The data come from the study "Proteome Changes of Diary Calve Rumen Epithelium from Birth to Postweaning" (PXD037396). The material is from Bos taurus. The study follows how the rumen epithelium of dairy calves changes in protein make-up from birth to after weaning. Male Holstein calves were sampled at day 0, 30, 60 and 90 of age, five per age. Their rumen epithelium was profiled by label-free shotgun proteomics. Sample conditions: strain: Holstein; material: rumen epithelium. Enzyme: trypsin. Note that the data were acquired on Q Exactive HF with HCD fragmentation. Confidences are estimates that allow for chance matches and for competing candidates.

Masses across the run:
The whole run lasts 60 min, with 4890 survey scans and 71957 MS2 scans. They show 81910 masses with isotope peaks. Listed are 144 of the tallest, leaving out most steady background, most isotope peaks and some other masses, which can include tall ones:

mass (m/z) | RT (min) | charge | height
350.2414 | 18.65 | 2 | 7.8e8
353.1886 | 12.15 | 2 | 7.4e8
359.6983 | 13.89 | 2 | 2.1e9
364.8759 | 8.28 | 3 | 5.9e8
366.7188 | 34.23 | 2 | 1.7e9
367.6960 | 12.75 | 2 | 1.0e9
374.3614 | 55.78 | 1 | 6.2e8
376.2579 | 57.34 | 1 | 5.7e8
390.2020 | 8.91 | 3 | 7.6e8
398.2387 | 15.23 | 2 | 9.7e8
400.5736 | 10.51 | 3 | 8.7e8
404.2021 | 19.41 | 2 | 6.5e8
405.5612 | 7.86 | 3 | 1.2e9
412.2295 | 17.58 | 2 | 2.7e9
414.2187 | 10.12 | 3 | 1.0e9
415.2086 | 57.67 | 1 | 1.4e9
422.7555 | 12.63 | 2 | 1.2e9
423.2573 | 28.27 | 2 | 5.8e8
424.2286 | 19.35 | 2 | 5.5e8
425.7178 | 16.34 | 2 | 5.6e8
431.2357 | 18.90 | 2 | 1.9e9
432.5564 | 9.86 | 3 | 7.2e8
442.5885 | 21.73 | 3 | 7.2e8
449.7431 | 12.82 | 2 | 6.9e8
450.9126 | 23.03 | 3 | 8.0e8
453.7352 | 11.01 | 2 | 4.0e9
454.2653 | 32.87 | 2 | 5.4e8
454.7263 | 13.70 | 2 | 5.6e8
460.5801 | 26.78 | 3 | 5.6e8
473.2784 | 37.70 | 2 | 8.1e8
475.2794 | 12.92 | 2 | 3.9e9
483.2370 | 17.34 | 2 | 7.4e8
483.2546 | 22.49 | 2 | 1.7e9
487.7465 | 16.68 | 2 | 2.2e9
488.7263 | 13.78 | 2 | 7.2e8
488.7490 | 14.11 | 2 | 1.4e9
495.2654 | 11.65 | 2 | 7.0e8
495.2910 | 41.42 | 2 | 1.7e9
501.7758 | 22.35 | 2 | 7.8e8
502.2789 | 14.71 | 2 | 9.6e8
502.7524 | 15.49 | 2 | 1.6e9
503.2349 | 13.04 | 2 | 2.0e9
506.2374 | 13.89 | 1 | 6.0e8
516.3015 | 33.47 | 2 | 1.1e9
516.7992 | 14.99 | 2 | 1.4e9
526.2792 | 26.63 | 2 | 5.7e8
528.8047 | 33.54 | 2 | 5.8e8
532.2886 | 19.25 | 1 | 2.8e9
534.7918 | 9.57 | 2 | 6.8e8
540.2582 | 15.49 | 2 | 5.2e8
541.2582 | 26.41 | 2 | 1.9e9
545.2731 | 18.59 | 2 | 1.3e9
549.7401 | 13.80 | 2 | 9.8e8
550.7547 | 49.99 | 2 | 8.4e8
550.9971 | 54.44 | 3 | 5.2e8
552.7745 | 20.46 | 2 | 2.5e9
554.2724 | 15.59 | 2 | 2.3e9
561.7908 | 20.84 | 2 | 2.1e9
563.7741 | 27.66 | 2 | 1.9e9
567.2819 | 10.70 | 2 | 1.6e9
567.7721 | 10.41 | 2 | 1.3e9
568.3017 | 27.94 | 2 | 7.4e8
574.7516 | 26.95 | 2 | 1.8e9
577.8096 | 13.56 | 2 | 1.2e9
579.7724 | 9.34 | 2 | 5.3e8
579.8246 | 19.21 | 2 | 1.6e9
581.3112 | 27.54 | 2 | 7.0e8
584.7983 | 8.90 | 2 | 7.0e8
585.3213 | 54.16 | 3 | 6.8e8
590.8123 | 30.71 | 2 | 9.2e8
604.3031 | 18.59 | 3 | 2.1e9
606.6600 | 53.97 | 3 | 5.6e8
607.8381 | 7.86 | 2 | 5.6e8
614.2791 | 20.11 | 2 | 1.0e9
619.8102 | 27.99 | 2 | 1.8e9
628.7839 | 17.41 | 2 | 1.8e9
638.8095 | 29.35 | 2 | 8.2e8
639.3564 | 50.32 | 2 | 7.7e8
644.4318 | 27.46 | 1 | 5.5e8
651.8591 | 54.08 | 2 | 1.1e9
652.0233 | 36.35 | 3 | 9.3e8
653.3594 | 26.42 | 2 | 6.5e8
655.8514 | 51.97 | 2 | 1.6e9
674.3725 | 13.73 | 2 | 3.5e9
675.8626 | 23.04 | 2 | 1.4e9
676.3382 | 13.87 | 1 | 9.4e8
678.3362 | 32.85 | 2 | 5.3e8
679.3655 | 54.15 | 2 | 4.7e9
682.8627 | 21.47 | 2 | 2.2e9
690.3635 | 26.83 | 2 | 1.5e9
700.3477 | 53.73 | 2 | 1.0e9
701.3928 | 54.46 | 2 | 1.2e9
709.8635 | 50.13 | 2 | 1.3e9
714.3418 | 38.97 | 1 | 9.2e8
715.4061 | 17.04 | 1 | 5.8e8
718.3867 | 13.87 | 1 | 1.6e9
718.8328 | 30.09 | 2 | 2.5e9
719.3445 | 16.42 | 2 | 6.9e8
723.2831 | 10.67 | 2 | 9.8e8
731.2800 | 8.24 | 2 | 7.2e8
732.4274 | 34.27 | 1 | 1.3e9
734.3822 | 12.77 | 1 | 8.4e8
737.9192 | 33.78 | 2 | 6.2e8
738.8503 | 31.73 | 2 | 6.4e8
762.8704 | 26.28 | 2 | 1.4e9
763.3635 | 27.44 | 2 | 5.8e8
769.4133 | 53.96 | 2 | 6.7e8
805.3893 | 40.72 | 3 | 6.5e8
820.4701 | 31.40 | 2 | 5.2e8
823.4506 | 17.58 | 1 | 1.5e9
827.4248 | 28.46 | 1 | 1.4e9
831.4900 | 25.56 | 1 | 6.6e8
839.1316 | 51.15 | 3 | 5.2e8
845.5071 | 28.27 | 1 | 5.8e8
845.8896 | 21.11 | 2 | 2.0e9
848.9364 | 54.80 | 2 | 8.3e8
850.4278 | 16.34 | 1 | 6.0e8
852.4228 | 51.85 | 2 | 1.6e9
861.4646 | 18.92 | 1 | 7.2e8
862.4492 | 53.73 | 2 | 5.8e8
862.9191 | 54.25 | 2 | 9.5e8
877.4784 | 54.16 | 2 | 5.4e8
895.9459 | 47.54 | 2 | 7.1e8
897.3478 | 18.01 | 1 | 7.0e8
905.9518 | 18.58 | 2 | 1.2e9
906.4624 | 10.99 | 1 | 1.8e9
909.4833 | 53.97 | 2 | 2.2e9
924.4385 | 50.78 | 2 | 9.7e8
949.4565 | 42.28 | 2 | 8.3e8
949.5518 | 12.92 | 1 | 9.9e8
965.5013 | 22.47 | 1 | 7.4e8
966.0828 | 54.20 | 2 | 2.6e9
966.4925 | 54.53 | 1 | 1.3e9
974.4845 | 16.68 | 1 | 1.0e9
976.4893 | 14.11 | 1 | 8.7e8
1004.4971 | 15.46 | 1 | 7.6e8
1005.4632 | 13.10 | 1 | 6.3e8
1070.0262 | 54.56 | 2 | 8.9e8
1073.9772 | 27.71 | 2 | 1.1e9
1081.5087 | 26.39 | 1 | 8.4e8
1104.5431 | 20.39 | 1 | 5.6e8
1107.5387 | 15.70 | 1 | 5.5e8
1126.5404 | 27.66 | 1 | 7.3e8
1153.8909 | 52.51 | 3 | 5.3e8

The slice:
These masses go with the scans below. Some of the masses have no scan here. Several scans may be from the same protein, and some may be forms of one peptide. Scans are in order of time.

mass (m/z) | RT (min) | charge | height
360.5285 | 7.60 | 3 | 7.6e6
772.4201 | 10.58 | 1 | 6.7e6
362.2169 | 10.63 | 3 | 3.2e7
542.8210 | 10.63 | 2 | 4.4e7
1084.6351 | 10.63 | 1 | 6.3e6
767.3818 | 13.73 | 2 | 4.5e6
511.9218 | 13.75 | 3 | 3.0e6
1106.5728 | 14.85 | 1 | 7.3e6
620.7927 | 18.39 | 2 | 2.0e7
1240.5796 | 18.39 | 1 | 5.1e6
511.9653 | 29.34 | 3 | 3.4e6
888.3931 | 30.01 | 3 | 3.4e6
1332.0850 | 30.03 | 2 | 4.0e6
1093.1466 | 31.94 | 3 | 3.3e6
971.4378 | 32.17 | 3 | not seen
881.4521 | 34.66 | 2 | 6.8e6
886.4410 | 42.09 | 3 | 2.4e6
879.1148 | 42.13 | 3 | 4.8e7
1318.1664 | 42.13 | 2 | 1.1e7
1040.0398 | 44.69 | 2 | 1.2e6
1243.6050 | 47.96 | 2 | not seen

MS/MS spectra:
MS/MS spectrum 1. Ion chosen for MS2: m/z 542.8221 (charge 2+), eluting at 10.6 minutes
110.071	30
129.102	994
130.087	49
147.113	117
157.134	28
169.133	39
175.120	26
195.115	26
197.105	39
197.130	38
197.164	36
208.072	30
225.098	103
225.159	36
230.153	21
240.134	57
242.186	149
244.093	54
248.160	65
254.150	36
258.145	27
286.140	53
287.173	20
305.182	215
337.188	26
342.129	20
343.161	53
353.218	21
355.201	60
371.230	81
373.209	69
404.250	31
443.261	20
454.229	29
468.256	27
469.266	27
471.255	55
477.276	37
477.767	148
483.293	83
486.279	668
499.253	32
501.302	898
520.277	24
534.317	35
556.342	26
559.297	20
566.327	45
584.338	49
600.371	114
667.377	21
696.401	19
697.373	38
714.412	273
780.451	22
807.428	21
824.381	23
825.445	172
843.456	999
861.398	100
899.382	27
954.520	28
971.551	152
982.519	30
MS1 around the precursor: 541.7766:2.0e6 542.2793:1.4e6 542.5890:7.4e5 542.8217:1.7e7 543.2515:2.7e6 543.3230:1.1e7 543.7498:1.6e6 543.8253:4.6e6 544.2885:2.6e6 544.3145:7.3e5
Candidates: {"IKENVPVGTK": 0.99}
Protein: Desmocollin-2 (DSC2, P33545)
Matched peaks:
110.071	30	unknown
129.102	994	y1-H2O
130.087	49	y1-NH3
147.113	117	y1
157.134	28	unknown
169.133	39	internal VP-CO
175.120	26	unknown
195.115	26	unknown
197.105	39	unknown
197.130	38	internal VP
197.164	36	unknown
208.072	30	unknown
225.098	103	unknown
225.159	36	b2-NH3
230.153	21	unknown
240.134	57	internal KE-H2O
242.186	149	b2
244.093	54	internal EN
248.160	65	y2
254.150	36	internal PVG
258.145	27	internal KE
286.140	53	unknown
287.173	20	y3-H2O
305.182	215	y3
337.188	26	unknown
342.129	20	unknown
343.161	53	internal ENV
353.218	21	b3-H2O
355.201	60	unknown
371.230	81	b3
373.209	69	unknown
404.250	31	y4
443.261	20	unknown
454.229	29	unknown
468.256	27	unknown
469.266	27	unknown
471.255	55	internal KENV
477.276	37	y9-H2O^2
477.767	148	y9-NH3^2
483.293	83	y5-H2O
486.279	668	y9^2
499.253	32	unknown
501.302	898	y5
520.277	24	unknown
534.317	35	unknown
556.342	26	a5
559.297	20	unknown
566.327	45	b5-H2O
584.338	49	b5
600.371	114	y6
667.377	21	unknown
696.401	19	y7-H2O
697.373	38	unknown
714.412	273	y7
780.451	22	unknown
807.428	21	unknown
824.381	23	unknown
825.445	172	y8-H2O
843.456	999	y8
861.398	100	unknown
899.382	27	unknown
954.520	28	y9-NH3
971.551	152	y9
982.519	30	unknown

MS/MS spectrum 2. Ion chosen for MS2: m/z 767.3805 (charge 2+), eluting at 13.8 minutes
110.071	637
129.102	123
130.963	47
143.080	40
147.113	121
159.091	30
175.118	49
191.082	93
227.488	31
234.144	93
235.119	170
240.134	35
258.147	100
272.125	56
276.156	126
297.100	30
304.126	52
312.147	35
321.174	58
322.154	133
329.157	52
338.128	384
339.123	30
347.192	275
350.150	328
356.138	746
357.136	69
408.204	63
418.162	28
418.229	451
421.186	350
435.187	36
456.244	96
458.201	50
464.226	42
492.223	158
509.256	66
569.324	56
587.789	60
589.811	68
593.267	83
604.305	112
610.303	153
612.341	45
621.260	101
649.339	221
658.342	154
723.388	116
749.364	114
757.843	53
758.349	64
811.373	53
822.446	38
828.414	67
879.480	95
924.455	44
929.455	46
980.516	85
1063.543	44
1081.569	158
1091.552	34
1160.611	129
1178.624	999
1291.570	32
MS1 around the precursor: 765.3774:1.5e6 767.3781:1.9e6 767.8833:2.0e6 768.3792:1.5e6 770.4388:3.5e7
Candidates: {"SMHPTTGVITTSSSK": 0.99}
Protein: Desmocollin-2 (DSC2, P33545)
Matched peaks:
110.071	637	immonium H
129.102	123	y1-H2O
130.963	47	unknown
143.080	40	unknown
147.113	121	y1
159.091	30	unknown
175.118	49	unknown
191.082	93	a2
227.488	31	unknown
234.144	93	y2
235.119	170	internal HP
240.134	35	unknown
258.147	100	unknown
272.125	56	unknown
276.156	126	unknown
297.100	30	unknown
304.126	52	unknown
312.147	35	unknown
321.174	58	y3
322.154	133	unknown
329.157	52	unknown
338.128	384	b3-H2O
339.123	30	unknown
347.192	275	unknown
350.150	328	unknown
356.138	746	b3
357.136	69	unknown
408.204	63	y4
418.162	28	unknown
418.229	451	unknown
421.186	350	unknown
435.187	36	b4-H2O
456.244	96	internal PTTGV
458.201	50	unknown
464.226	42	unknown
492.223	158	y5-NH3
509.256	66	y5
569.324	56	internal PTTGVI
587.789	60	unknown
589.811	68	y12^2
593.267	83	y6-NH3
604.305	112	unknown
610.303	153	y6
612.341	45	unknown
621.260	101	unknown
649.339	221	y13-H2O^2
658.342	154	y13^2
723.388	116	y7
749.364	114	unknown
757.843	53	unknown
758.349	64	unknown
811.373	53	b8
822.446	38	y8
828.414	67	unknown
879.480	95	y9
924.455	44	b9
929.455	46	unknown
980.516	85	y10
1063.543	44	y11-H2O
1081.569	158	y11
1091.552	34	unknown
1160.611	129	y12-H2O
1178.624	999	y12
1291.570	32	unknown

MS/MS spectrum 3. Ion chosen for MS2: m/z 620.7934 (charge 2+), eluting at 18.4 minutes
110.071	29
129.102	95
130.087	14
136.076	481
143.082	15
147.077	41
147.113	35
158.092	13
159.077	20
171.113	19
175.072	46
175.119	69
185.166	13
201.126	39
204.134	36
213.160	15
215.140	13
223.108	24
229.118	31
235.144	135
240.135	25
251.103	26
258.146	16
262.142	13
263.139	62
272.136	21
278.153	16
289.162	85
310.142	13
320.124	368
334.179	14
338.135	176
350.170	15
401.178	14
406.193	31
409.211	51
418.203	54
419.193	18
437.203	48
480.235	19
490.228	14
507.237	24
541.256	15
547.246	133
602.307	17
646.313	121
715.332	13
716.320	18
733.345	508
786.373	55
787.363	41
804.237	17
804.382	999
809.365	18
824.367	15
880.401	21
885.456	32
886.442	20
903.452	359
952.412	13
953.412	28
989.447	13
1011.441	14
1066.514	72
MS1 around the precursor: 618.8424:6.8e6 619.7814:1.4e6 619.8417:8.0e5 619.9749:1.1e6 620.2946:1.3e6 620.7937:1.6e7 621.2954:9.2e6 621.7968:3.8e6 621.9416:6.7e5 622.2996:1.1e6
Candidates: {"SSYVASVEENR": 0.99}
Protein: Desmocollin-2 (DSC2, P33545)
Matched peaks:
110.071	29	unknown
129.102	95	unknown
130.087	14	unknown
136.076	481	immonium Y
143.082	15	unknown
147.077	41	a2
147.113	35	unknown
158.092	13	y1-NH3
159.077	20	internal AS
171.113	19	internal VA
175.072	46	b2
175.119	69	y1
185.166	13	unknown
201.126	39	unknown
204.134	36	unknown
213.160	15	unknown
215.140	13	unknown
223.108	24	internal SY-CO
229.118	31	internal VE
235.144	135	internal YV-CO
240.135	25	internal VAS-H2O
251.103	26	internal SY
258.146	16	internal VAS
262.142	13	unknown
263.139	62	internal YV
272.136	21	y2-NH3
278.153	16	unknown
289.162	85	y2
310.142	13	a3
320.124	368	b3-H2O
334.179	14	unknown
338.135	176	b3
350.170	15	internal SYV
401.178	14	y3-NH3
406.193	31	unknown
409.211	51	unknown
418.203	54	y3
419.193	18	b4-H2O
437.203	48	b4
480.235	19	unknown
490.228	14	b5-H2O
507.237	24	unknown
541.256	15	unknown
547.246	133	y4
602.307	17	unknown
646.313	121	y5
715.332	13	y6-H2O
716.320	18	y6-NH3
733.345	508	y6
786.373	55	y7-H2O
787.363	41	y7-NH3
804.237	17	unknown
804.382	999	y7
809.365	18	unknown
824.367	15	unknown
880.401	21	unknown
885.456	32	unknown
886.442	20	unknown
903.452	359	y8
952.412	13	unknown
953.412	28	unknown
989.447	13	unknown
1011.441	14	unknown
1066.514	72	y9

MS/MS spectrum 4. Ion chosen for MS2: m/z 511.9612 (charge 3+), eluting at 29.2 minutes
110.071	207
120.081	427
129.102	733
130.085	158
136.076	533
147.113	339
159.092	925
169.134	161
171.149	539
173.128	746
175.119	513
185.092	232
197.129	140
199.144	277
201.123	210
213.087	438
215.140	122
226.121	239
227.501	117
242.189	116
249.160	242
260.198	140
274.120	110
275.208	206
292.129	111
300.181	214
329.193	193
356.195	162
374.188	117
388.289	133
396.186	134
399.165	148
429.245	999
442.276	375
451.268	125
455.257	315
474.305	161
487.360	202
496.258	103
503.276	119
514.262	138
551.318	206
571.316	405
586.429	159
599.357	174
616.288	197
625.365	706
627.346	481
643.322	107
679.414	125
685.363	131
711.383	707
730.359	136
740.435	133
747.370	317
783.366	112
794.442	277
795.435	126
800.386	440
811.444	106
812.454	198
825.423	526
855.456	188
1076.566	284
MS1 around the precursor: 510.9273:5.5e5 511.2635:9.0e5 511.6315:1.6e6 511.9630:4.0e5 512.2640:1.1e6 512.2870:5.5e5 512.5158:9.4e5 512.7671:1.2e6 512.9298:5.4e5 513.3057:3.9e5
Candidates: {"LDRELIDKYQLK": 0.99}
Protein: Desmocollin-2 (DSC2, P33545)
Matched peaks:
110.071	207	unknown
120.081	427	unknown
129.102	733	y1-H2O
130.085	158	y1-NH3
136.076	533	immonium Y
147.113	339	y1
159.092	925	unknown
169.134	161	unknown
171.149	539	unknown
173.128	746	unknown
175.119	513	unknown
185.092	232	unknown
197.129	140	unknown
199.144	277	unknown
201.123	210	a2
213.087	438	unknown
215.140	122	unknown
226.121	239	unknown
227.501	117	unknown
242.189	116	unknown
249.160	242	unknown
260.198	140	y2
274.120	110	unknown
275.208	206	unknown
292.129	111	unknown
300.181	214	unknown
329.193	193	unknown
356.195	162	unknown
374.188	117	unknown
388.289	133	unknown
396.186	134	unknown
399.165	148	unknown
429.245	999	unknown
442.276	375	unknown
451.268	125	unknown
455.257	315	unknown
474.305	161	unknown
487.360	202	unknown
496.258	103	unknown
503.276	119	unknown
514.262	138	b4
551.318	206	y4
571.316	405	unknown
586.429	159	unknown
599.357	174	unknown
616.288	197	unknown
625.365	706	unknown
627.346	481	b5
643.322	107	unknown
679.414	125	y5
685.363	131	unknown
711.383	707	unknown
730.359	136	unknown
740.435	133	b6
747.370	317	unknown
783.366	112	unknown
794.442	277	y6
795.435	126	unknown
800.386	440	unknown
811.444	106	unknown
812.454	198	unknown
825.423	526	unknown
855.456	188	b7
1076.566	284	unknown
Probably mixed in: RATLENDFVVLKK (3+), giving 275.208 y2; 329.193 b3; 388.289 y3; 442.276 b4; 487.360 y4; 586.429 y5; 685.363 b6; 800.386 b7

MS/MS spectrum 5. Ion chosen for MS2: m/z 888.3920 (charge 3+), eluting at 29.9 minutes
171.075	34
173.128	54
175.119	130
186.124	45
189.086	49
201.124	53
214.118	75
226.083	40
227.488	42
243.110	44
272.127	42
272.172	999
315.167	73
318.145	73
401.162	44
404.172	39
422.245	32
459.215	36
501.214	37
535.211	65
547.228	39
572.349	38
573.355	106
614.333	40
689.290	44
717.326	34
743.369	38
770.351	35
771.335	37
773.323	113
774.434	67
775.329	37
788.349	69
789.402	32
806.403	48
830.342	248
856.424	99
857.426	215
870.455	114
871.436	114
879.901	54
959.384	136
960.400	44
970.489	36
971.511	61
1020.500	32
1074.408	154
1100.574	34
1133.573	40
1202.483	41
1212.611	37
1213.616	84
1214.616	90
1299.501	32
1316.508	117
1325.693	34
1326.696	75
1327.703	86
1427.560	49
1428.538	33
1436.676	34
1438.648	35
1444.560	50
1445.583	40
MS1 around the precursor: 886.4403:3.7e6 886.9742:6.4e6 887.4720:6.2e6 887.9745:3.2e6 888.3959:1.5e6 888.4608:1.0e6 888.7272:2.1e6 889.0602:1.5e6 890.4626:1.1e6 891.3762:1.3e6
Candidates: {"STTNMATVTVNVQNQDEGPEC(cam)DPR": 0.99}
Protein: Desmocollin-2 (DSC2, P33545)
Matched peaks:
171.075	34	b2-H2O
173.128	54	internal TV-CO
175.119	130	y1
186.124	45	internal VN-CO
189.086	49	b2
201.124	53	internal TV
214.118	75	internal VN
226.083	40	unknown
227.488	42	unknown
243.110	44	internal QN
272.127	42	b3-H2O
272.172	999	y2
315.167	73	internal TVN
318.145	73	unknown
401.162	44	unknown
404.172	39	b4
422.245	32	unknown
459.215	36	unknown
501.214	37	unknown
535.211	65	b5
547.228	39	y4
572.349	38	unknown
573.355	106	unknown
614.333	40	unknown
689.290	44	b7-H2O
717.326	34	unknown
743.369	38	unknown
770.351	35	unknown
771.335	37	unknown
773.323	113	y6
774.434	67	unknown
775.329	37	unknown
788.349	69	b8-H2O
789.402	32	unknown
806.403	48	unknown
830.342	248	y7
856.424	99	unknown
857.426	215	unknown
870.455	114	unknown
871.436	114	unknown
879.901	54	unknown
959.384	136	y8
960.400	44	unknown
970.489	36	unknown
971.511	61	unknown
1020.500	32	unknown
1074.408	154	y9
1100.574	34	unknown
1133.573	40	unknown
1202.483	41	y10
1212.611	37	unknown
1213.616	84	unknown
1214.616	90	unknown
1299.501	32	y11-NH3
1316.508	117	y11
1325.693	34	unknown
1326.696	75	unknown
1327.703	86	unknown
1427.560	49	y12-NH3
1428.538	33	unknown
1436.676	34	unknown
1438.648	35	unknown
1444.560	50	y12
1445.583	40	unknown

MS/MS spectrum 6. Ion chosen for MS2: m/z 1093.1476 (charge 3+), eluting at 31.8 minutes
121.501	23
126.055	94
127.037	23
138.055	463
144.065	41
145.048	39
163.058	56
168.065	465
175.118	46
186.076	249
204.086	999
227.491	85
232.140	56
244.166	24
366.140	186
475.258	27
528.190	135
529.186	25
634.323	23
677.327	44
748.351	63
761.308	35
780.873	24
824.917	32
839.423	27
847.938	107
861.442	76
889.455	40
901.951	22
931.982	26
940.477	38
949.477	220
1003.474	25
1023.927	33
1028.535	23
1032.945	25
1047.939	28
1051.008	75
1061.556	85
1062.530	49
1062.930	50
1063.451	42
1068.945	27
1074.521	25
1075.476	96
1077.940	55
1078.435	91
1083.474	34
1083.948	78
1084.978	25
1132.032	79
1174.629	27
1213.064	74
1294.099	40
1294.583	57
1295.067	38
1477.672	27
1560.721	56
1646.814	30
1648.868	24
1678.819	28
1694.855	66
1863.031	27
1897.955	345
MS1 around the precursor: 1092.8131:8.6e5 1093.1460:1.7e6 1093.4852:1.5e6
Candidates: {"SGVYN(HexNAc3Hex6)ISIIASDKDGR selected as M+1": 0.90}
Protein: Desmocollin-2 (DSC2, P33545)
Matched peaks:
121.501	23	unknown
126.055	94	unknown
127.037	23	unknown
138.055	463	HexNAc fragment
144.065	41	HexNAc fragment
145.048	39	unknown
163.058	56	unknown
168.065	465	HexNAc-2H2O
175.118	46	y1
186.076	249	HexNAc-H2O
204.086	999	HexNAc
227.491	85	unknown
232.140	56	y2
244.166	24	unknown
366.140	186	HexHexNAc
475.258	27	y4
528.190	135	Hex2HexNAc
529.186	25	unknown
634.323	23	b6
677.327	44	y6
748.351	63	y7
761.308	35	unknown
780.873	24	unknown
824.917	32	unknown
839.423	27	unknown
847.938	107	Y0^2
861.442	76	y8
889.455	40	unknown
901.951	22	unknown
931.982	26	unknown
940.477	38	unknown
949.477	220	Y1^2
1003.474	25	unknown
1023.927	33	unknown
1028.535	23	unknown
1032.945	25	unknown
1047.939	28	unknown
1051.008	75	Y2^2
1061.556	85	y10
1062.530	49	unknown
1062.930	50	unknown
1063.451	42	unknown
1068.945	27	unknown
1074.521	25	unknown
1075.476	96	unknown
1077.940	55	unknown
1078.435	91	unknown
1083.474	34	unknown
1083.948	78	unknown
1084.978	25	unknown
1132.032	79	Y3^2
1174.629	27	y11
1213.064	74	Y4^2
1294.099	40	Y5^2
1294.583	57	unknown
1295.067	38	unknown
1477.672	27	unknown
1560.721	56	unknown
1646.814	30	unknown
1648.868	24	unknown
1678.819	28	unknown
1694.855	66	Y0
1863.031	27	unknown
1897.955	345	Y1

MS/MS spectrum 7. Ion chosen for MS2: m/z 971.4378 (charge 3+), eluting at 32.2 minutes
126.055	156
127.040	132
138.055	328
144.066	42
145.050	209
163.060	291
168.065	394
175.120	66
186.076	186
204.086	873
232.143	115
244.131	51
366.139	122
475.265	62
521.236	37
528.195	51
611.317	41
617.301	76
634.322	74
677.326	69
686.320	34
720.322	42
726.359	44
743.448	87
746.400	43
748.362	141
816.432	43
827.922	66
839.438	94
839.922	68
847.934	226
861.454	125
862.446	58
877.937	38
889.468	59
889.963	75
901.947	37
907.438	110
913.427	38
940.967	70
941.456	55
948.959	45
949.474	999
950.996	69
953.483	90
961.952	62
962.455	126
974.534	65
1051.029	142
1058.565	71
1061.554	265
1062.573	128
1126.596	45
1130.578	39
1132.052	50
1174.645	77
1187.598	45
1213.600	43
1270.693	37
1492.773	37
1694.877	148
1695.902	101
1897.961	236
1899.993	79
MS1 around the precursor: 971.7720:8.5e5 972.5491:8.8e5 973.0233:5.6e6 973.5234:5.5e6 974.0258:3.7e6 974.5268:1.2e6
Candidates: {"SGVYN(HexNAc2Hex5)ISIIASDKDGR selected as M+1": 0.90}
Protein: Desmocollin-2 (DSC2, P33545)
Matched peaks:
126.055	156	unknown
127.040	132	unknown
138.055	328	HexNAc fragment
144.066	42	HexNAc fragment
145.050	209	unknown
163.060	291	unknown
168.065	394	HexNAc-2H2O
175.120	66	y1
186.076	186	HexNAc-H2O
204.086	873	HexNAc
232.143	115	y2
244.131	51	b3
366.139	122	HexHexNAc
475.265	62	y4
521.236	37	b5
528.195	51	Hex2HexNAc
611.317	41	unknown
617.301	76	b6-NH3
634.322	74	b6
677.326	69	y6
686.320	34	unknown
720.322	42	unknown
726.359	44	unknown
743.448	87	unknown
746.400	43	unknown
748.362	141	y7
816.432	43	b8-H2O
827.922	66	unknown
839.438	94	unknown
839.922	68	unknown
847.934	226	Y0^2
861.454	125	y8
862.446	58	unknown
877.937	38	unknown
889.468	59	unknown
889.963	75	unknown
901.947	37	unknown
907.438	110	unknown
913.427	38	unknown
940.967	70	unknown
941.456	55	unknown
948.959	45	unknown
949.474	999	Y1^2
950.996	69	unknown
953.483	90	unknown
961.952	62	unknown
962.455	126	unknown
974.534	65	y9
1051.029	142	Y2^2
1058.565	71	unknown
1061.554	265	y10
1062.573	128	unknown
1126.596	45	unknown
1130.578	39	unknown
1132.052	50	Y3^2
1174.645	77	y11
1187.598	45	unknown
1213.600	43	unknown
1270.693	37	y12-H2O
1492.773	37	unknown
1694.877	148	Y0
1695.902	101	unknown
1897.961	236	Y1
1899.993	79	unknown

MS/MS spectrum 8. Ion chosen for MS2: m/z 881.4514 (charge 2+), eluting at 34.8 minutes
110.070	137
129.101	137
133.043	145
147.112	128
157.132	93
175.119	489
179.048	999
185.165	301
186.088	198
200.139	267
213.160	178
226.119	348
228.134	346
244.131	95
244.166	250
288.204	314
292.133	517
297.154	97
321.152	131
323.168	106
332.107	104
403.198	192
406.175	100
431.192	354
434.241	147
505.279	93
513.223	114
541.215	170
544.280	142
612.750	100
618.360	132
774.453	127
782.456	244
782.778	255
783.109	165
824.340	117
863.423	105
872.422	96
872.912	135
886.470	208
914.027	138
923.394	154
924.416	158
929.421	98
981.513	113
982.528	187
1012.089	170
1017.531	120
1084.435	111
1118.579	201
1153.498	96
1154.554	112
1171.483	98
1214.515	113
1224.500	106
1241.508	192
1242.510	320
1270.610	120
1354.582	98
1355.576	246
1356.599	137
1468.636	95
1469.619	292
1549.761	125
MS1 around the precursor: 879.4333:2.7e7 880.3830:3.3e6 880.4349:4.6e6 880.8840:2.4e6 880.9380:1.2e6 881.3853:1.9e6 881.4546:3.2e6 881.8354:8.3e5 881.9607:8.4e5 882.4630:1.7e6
Candidates: {"IVTDSQTNEGVLC(cam)VVK": 0.90}
Protein: Desmocollin-2 (DSC2, P33545)
Matched peaks:
110.070	137	unknown
129.101	137	y1-H2O
133.043	145	immonium C(cam)
147.112	128	y1
157.132	93	unknown
175.119	489	unknown
179.048	999	unknown
185.165	301	a2
186.088	198	unknown
200.139	267	unknown
213.160	178	b2
226.119	348	unknown
228.134	346	unknown
244.131	95	unknown
244.166	250	unknown
288.204	314	unknown
292.133	517	unknown
297.154	97	unknown
321.152	131	unknown
323.168	106	unknown
332.107	104	unknown
403.198	192	unknown
406.175	100	unknown
431.192	354	unknown
434.241	147	unknown
505.279	93	y4
513.223	114	unknown
541.215	170	unknown
544.280	142	unknown
612.750	100	unknown
618.360	132	y5
774.453	127	y7
782.456	244	unknown
782.778	255	unknown
783.109	165	unknown
824.340	117	unknown
863.423	105	unknown
872.422	96	unknown
872.912	135	unknown
886.470	208	y8-NH3
914.027	138	unknown
923.394	154	unknown
924.416	158	unknown
929.421	98	unknown
981.513	113	unknown
982.528	187	unknown
1012.089	170	unknown
1017.531	120	y9
1084.435	111	unknown
1118.579	201	y10
1153.498	96	unknown
1154.554	112	unknown
1171.483	98	unknown
1214.515	113	unknown
1224.500	106	unknown
1241.508	192	unknown
1242.510	320	unknown
1270.610	120	unknown
1354.582	98	unknown
1355.576	246	unknown
1356.599	137	unknown
1468.636	95	unknown
1469.619	292	unknown
1549.761	125	y14

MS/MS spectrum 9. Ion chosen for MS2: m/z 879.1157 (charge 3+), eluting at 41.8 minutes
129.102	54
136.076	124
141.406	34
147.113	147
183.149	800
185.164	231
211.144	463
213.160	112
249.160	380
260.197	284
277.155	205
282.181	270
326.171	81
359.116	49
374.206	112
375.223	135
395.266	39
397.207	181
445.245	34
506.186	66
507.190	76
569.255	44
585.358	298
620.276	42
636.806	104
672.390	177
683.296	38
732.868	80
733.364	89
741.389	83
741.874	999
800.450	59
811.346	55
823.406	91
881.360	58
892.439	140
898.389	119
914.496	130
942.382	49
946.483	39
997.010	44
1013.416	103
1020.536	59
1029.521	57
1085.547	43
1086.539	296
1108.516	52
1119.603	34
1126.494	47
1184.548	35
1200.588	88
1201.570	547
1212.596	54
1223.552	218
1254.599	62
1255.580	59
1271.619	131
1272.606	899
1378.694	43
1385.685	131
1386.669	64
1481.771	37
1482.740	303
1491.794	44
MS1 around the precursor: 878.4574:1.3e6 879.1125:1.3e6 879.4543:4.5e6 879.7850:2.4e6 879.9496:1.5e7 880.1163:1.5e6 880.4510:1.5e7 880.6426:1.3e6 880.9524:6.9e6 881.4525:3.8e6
Against scan 8, this peptide measures about 873.44 Da heavier. The peaks in common include that scan's b2 and y1. Moved by the same mass: scan 8's y4 to 1378.694 (y11 here), y5 to 1491.794 (y12 here).
Candidates: {"IVTDSQTNEGVLC(cam)VVKPLNYEEK": 0.90}
Protein: Desmocollin-2 (DSC2, P33545)
Matched peaks:
129.102	54	y1-H2O
136.076	124	immonium Y
141.406	34	unknown
147.113	147	y1
183.149	800	unknown
185.164	231	a2
211.144	463	unknown
213.160	112	b2
249.160	380	unknown
260.197	284	unknown
277.155	205	unknown
282.181	270	unknown
326.171	81	unknown
359.116	49	unknown
374.206	112	unknown
375.223	135	unknown
395.266	39	unknown
397.207	181	unknown
445.245	34	unknown
506.186	66	unknown
507.190	76	unknown
569.255	44	unknown
585.358	298	unknown
620.276	42	unknown
636.806	104	unknown
672.390	177	unknown
683.296	38	unknown
732.868	80	unknown
733.364	89	unknown
741.389	83	unknown
741.874	999	unknown
800.450	59	unknown
811.346	55	unknown
823.406	91	unknown
881.360	58	unknown
892.439	140	y7
898.389	119	unknown
914.496	130	unknown
942.382	49	unknown
946.483	39	unknown
997.010	44	unknown
1013.416	103	unknown
1020.536	59	y8
1029.521	57	unknown
1085.547	43	unknown
1086.539	296	unknown
1108.516	52	unknown
1119.603	34	y9
1126.494	47	unknown
1184.548	35	unknown
1200.588	88	unknown
1201.570	547	unknown
1212.596	54	unknown
1223.552	218	unknown
1254.599	62	unknown
1255.580	59	unknown
1271.619	131	unknown
1272.606	899	unknown
1378.694	43	y11
1385.685	131	unknown
1386.669	64	unknown
1481.771	37	unknown
1482.740	303	unknown
1491.794	44	y12

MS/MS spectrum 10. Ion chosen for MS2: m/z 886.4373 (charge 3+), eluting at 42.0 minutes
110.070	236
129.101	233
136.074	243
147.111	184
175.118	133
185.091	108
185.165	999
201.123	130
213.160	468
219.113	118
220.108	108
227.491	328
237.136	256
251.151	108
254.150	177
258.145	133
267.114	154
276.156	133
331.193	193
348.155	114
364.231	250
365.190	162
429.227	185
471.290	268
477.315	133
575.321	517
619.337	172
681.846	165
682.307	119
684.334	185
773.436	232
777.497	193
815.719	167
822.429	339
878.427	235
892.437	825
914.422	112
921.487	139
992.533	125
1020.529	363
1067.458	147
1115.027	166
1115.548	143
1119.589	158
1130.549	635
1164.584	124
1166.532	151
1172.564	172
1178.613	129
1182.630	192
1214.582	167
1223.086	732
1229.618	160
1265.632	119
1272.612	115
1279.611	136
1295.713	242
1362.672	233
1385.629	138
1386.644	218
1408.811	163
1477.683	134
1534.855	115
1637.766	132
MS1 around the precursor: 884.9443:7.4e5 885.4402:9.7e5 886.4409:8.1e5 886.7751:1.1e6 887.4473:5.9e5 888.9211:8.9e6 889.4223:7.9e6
Compared with scan 9, the neutral mass is about 21.96 Da heavier. Recurring here: that scan's b2, y1, y7, y8 and y9.
Candidates: {"IVTDSQTNEGVLC(cam)VVKPLNYEEK + a sodium ion in place of a proton (+21.982 Da) (site open)": 0.90}
Protein: Desmocollin-2 (DSC2, P33545)
Matched peaks:
110.070	236	unknown
129.101	233	y1-H2O
136.074	243	immonium Y
147.111	184	y1
175.118	133	unknown
185.091	108	unknown
185.165	999	a2
201.123	130	internal VT
213.160	468	b2
219.113	118	unknown
220.108	108	unknown
227.491	328	unknown
237.136	256	unknown
251.151	108	unknown
254.150	177	unknown
258.145	133	y2-H2O
267.114	154	unknown
276.156	133	y2
331.193	193	unknown
348.155	114	unknown
364.231	250	unknown
365.190	162	unknown
429.227	185	b4
471.290	268	unknown
477.315	133	unknown
575.321	517	unknown
619.337	172	unknown
681.846	165	unknown
682.307	119	y5
684.334	185	unknown
773.436	232	unknown
777.497	193	unknown
815.719	167	y21^3
822.429	339	unknown
878.427	235	unknown
892.437	825	y7
914.422	112	unknown
921.487	139	unknown
992.533	125	unknown
1020.529	363	y8
1067.458	147	b10
1115.027	166	y19^2
1115.548	143	unknown
1119.589	158	y9
1130.549	635	unknown
1164.584	124	unknown
1166.532	151	b11
1172.564	172	y20^2
1178.613	129	unknown
1182.630	192	unknown
1214.582	167	y21-NH3^2
1223.086	732	y21^2
1229.618	160	unknown
1265.632	119	unknown
1272.612	115	y22^2
1279.611	136	b12
1295.713	242	unknown
1362.672	233	unknown
1385.629	138	unknown
1386.644	218	unknown
1408.811	163	unknown
1477.683	134	unknown
1534.855	115	unknown
1637.766	132	b15

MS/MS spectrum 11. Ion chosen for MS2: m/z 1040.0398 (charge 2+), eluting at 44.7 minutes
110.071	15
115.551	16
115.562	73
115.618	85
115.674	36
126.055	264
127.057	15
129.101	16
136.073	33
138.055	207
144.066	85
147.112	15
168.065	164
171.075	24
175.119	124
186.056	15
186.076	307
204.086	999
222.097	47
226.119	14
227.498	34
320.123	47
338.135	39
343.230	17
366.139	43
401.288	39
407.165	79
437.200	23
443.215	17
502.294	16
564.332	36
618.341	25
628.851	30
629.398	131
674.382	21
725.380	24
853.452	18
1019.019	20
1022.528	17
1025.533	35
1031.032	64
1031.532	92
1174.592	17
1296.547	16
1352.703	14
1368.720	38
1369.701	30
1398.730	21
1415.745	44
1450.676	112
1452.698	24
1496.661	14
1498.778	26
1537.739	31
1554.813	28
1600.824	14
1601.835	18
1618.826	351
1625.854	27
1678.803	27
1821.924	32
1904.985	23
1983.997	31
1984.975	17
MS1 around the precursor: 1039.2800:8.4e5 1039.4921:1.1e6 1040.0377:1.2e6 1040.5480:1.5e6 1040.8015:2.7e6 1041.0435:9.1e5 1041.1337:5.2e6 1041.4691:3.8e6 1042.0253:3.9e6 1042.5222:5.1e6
Relative to scan 3, this peptide measures about 838.49 Da heavier. The peaks in common include that scan's b3, b4 and y1.
Candidates: {"SSYVASVEENRIDVEILR": 0.90}
Protein: Desmocollin-2 (DSC2, P33545)
Matched peaks:
110.071	15	unknown
115.551	16	unknown
115.562	73	unknown
115.618	85	unknown
115.674	36	unknown
126.055	264	unknown
127.057	15	unknown
129.101	16	unknown
136.073	33	immonium Y
138.055	207	unknown
144.066	85	unknown
147.112	15	unknown
168.065	164	unknown
171.075	24	unknown
175.119	124	y1
186.056	15	unknown
186.076	307	unknown
204.086	999	unknown
222.097	47	unknown
226.119	14	unknown
227.498	34	unknown
320.123	47	b3-H2O
338.135	39	b3
343.230	17	unknown
366.139	43	unknown
401.288	39	y3
407.165	79	unknown
437.200	23	b4
443.215	17	unknown
502.294	16	unknown
564.332	36	y9^2
618.341	25	unknown
628.851	30	y10^2
629.398	131	y5
674.382	21	unknown
725.380	24	unknown
853.452	18	unknown
1019.019	20	unknown
1022.528	17	unknown
1025.533	35	unknown
1031.032	64	parent-H2O^2
1031.532	92	parent-NH3^2
1174.592	17	unknown
1296.547	16	unknown
1352.703	14	unknown
1368.720	38	y11-NH3
1369.701	30	unknown
1398.730	21	unknown
1415.745	44	unknown
1450.676	112	b13
1452.698	24	unknown
1496.661	14	unknown
1498.778	26	unknown
1537.739	31	unknown
1554.813	28	y13-NH3
1600.824	14	unknown
1601.835	18	unknown
1618.826	351	unknown
1625.854	27	y14-NH3
1678.803	27	b15
1821.924	32	unknown
1904.985	23	b17
1983.997	31	unknown
1984.975	17	unknown

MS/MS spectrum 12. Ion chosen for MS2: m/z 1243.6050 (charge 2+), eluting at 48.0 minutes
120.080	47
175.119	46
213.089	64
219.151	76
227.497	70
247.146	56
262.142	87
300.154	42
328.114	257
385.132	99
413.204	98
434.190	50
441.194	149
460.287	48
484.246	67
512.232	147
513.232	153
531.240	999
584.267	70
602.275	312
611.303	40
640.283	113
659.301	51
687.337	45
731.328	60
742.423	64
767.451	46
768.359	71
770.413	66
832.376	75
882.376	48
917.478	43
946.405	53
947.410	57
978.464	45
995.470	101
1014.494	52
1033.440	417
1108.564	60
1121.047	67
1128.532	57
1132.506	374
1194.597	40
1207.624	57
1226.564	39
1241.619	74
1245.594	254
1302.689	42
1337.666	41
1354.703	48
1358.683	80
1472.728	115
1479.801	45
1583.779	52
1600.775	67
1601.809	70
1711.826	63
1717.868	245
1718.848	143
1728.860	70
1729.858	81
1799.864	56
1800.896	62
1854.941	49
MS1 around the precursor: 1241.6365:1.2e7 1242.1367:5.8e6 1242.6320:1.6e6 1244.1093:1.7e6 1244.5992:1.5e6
Candidates: {"VFPDDLAQQNLIVSNTEAPGDDK": 0.99}
Protein: Desmocollin-2 (DSC2, P33545)
Matched peaks:
120.080	47	immonium F
175.119	46	unknown
213.089	64	internal PD
219.151	76	a2
227.497	70	unknown
247.146	56	b2
262.142	87	y2
300.154	42	internal DLA
328.114	257	internal PDD
385.132	99	unknown
413.204	98	unknown
434.190	50	y4
441.194	149	unknown
460.287	48	unknown
484.246	67	unknown
512.232	147	internal PDDLA
513.232	153	y5-H2O
531.240	999	y5
584.267	70	y6-H2O
602.275	312	y6
611.303	40	unknown
640.283	113	unknown
659.301	51	unknown
687.337	45	b6
731.328	60	y7
742.423	64	unknown
767.451	46	unknown
768.359	71	unknown
770.413	66	unknown
832.376	75	y8
882.376	48	unknown
917.478	43	unknown
946.405	53	y9
947.410	57	y9 isotope
978.464	45	unknown
995.470	101	unknown
1014.494	52	b9
1033.440	417	y10
1108.564	60	unknown
1121.047	67	unknown
1128.532	57	b10
1132.506	374	y11
1194.597	40	unknown
1207.624	57	unknown
1226.564	39	unknown
1241.619	74	b11
1245.594	254	y12
1302.689	42	unknown
1337.666	41	b12-NH3
1354.703	48	b12
1358.683	80	y13
1472.728	115	y14
1479.801	45	unknown
1583.779	52	y15-NH3
1600.775	67	y15
1601.809	70	unknown
1711.826	63	y16-NH3
1717.868	245	unknown
1718.848	143	unknown
1728.860	70	y16
1729.858	81	y16 isotope
1799.864	56	y17
1800.896	62	unknown
1854.941	49	unknown

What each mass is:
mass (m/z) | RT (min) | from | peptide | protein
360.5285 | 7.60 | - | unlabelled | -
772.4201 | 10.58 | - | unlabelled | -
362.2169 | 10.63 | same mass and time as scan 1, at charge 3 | IKENVPVGTK | DSC2
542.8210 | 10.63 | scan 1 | IKENVPVGTK | DSC2
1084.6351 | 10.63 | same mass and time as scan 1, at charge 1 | IKENVPVGTK | DSC2
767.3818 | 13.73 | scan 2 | SMHPTTGVITTSSSK | DSC2
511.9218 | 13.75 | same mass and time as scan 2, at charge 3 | SMHPTTGVITTSSSK | DSC2
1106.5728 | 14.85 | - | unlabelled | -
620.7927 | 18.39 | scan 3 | SSYVASVEENR | DSC2
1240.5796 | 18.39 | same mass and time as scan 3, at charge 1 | SSYVASVEENR | DSC2
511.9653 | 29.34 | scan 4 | LDRELIDKYQLK | DSC2
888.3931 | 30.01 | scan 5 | STTNMATVTVNVQNQDEGPEC(cam)DPR | DSC2
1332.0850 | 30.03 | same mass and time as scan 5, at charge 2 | STTNMATVTVNVQNQDEGPEC(cam)DPR | DSC2
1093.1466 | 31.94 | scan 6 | SGVYN(HexNAc3Hex6)ISIIASDKDGR selected as M+1 | DSC2
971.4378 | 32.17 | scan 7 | SGVYN(HexNAc2Hex5)ISIIASDKDGR selected as M+1 | DSC2
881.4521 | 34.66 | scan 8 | IVTDSQTNEGVLC(cam)VVK | DSC2
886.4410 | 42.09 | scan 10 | IVTDSQTNEGVLC(cam)VVKPLNYEEK plus a sodium ion in place of a proton (+21.982 Da), site not determined | DSC2
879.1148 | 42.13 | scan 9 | IVTDSQTNEGVLC(cam)VVKPLNYEEK | DSC2
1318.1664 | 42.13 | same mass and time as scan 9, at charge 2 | IVTDSQTNEGVLC(cam)VVKPLNYEEK | DSC2
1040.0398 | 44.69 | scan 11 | SSYVASVEENRIDVEILR | DSC2
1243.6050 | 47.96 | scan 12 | VFPDDLAQQNLIVSNTEAPGDDK | DSC2

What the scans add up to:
- Scans 1, 2, 3, 4, 5, 6, 7, 8, 9, 10, 11 and 12: 10 peptides of Desmocollin-2 (DSC2, P33545). These scans cover residues 250-276, 312-329, 360-382, 403-426, 432-441, 491-506 and 678-700 of its 863 residues.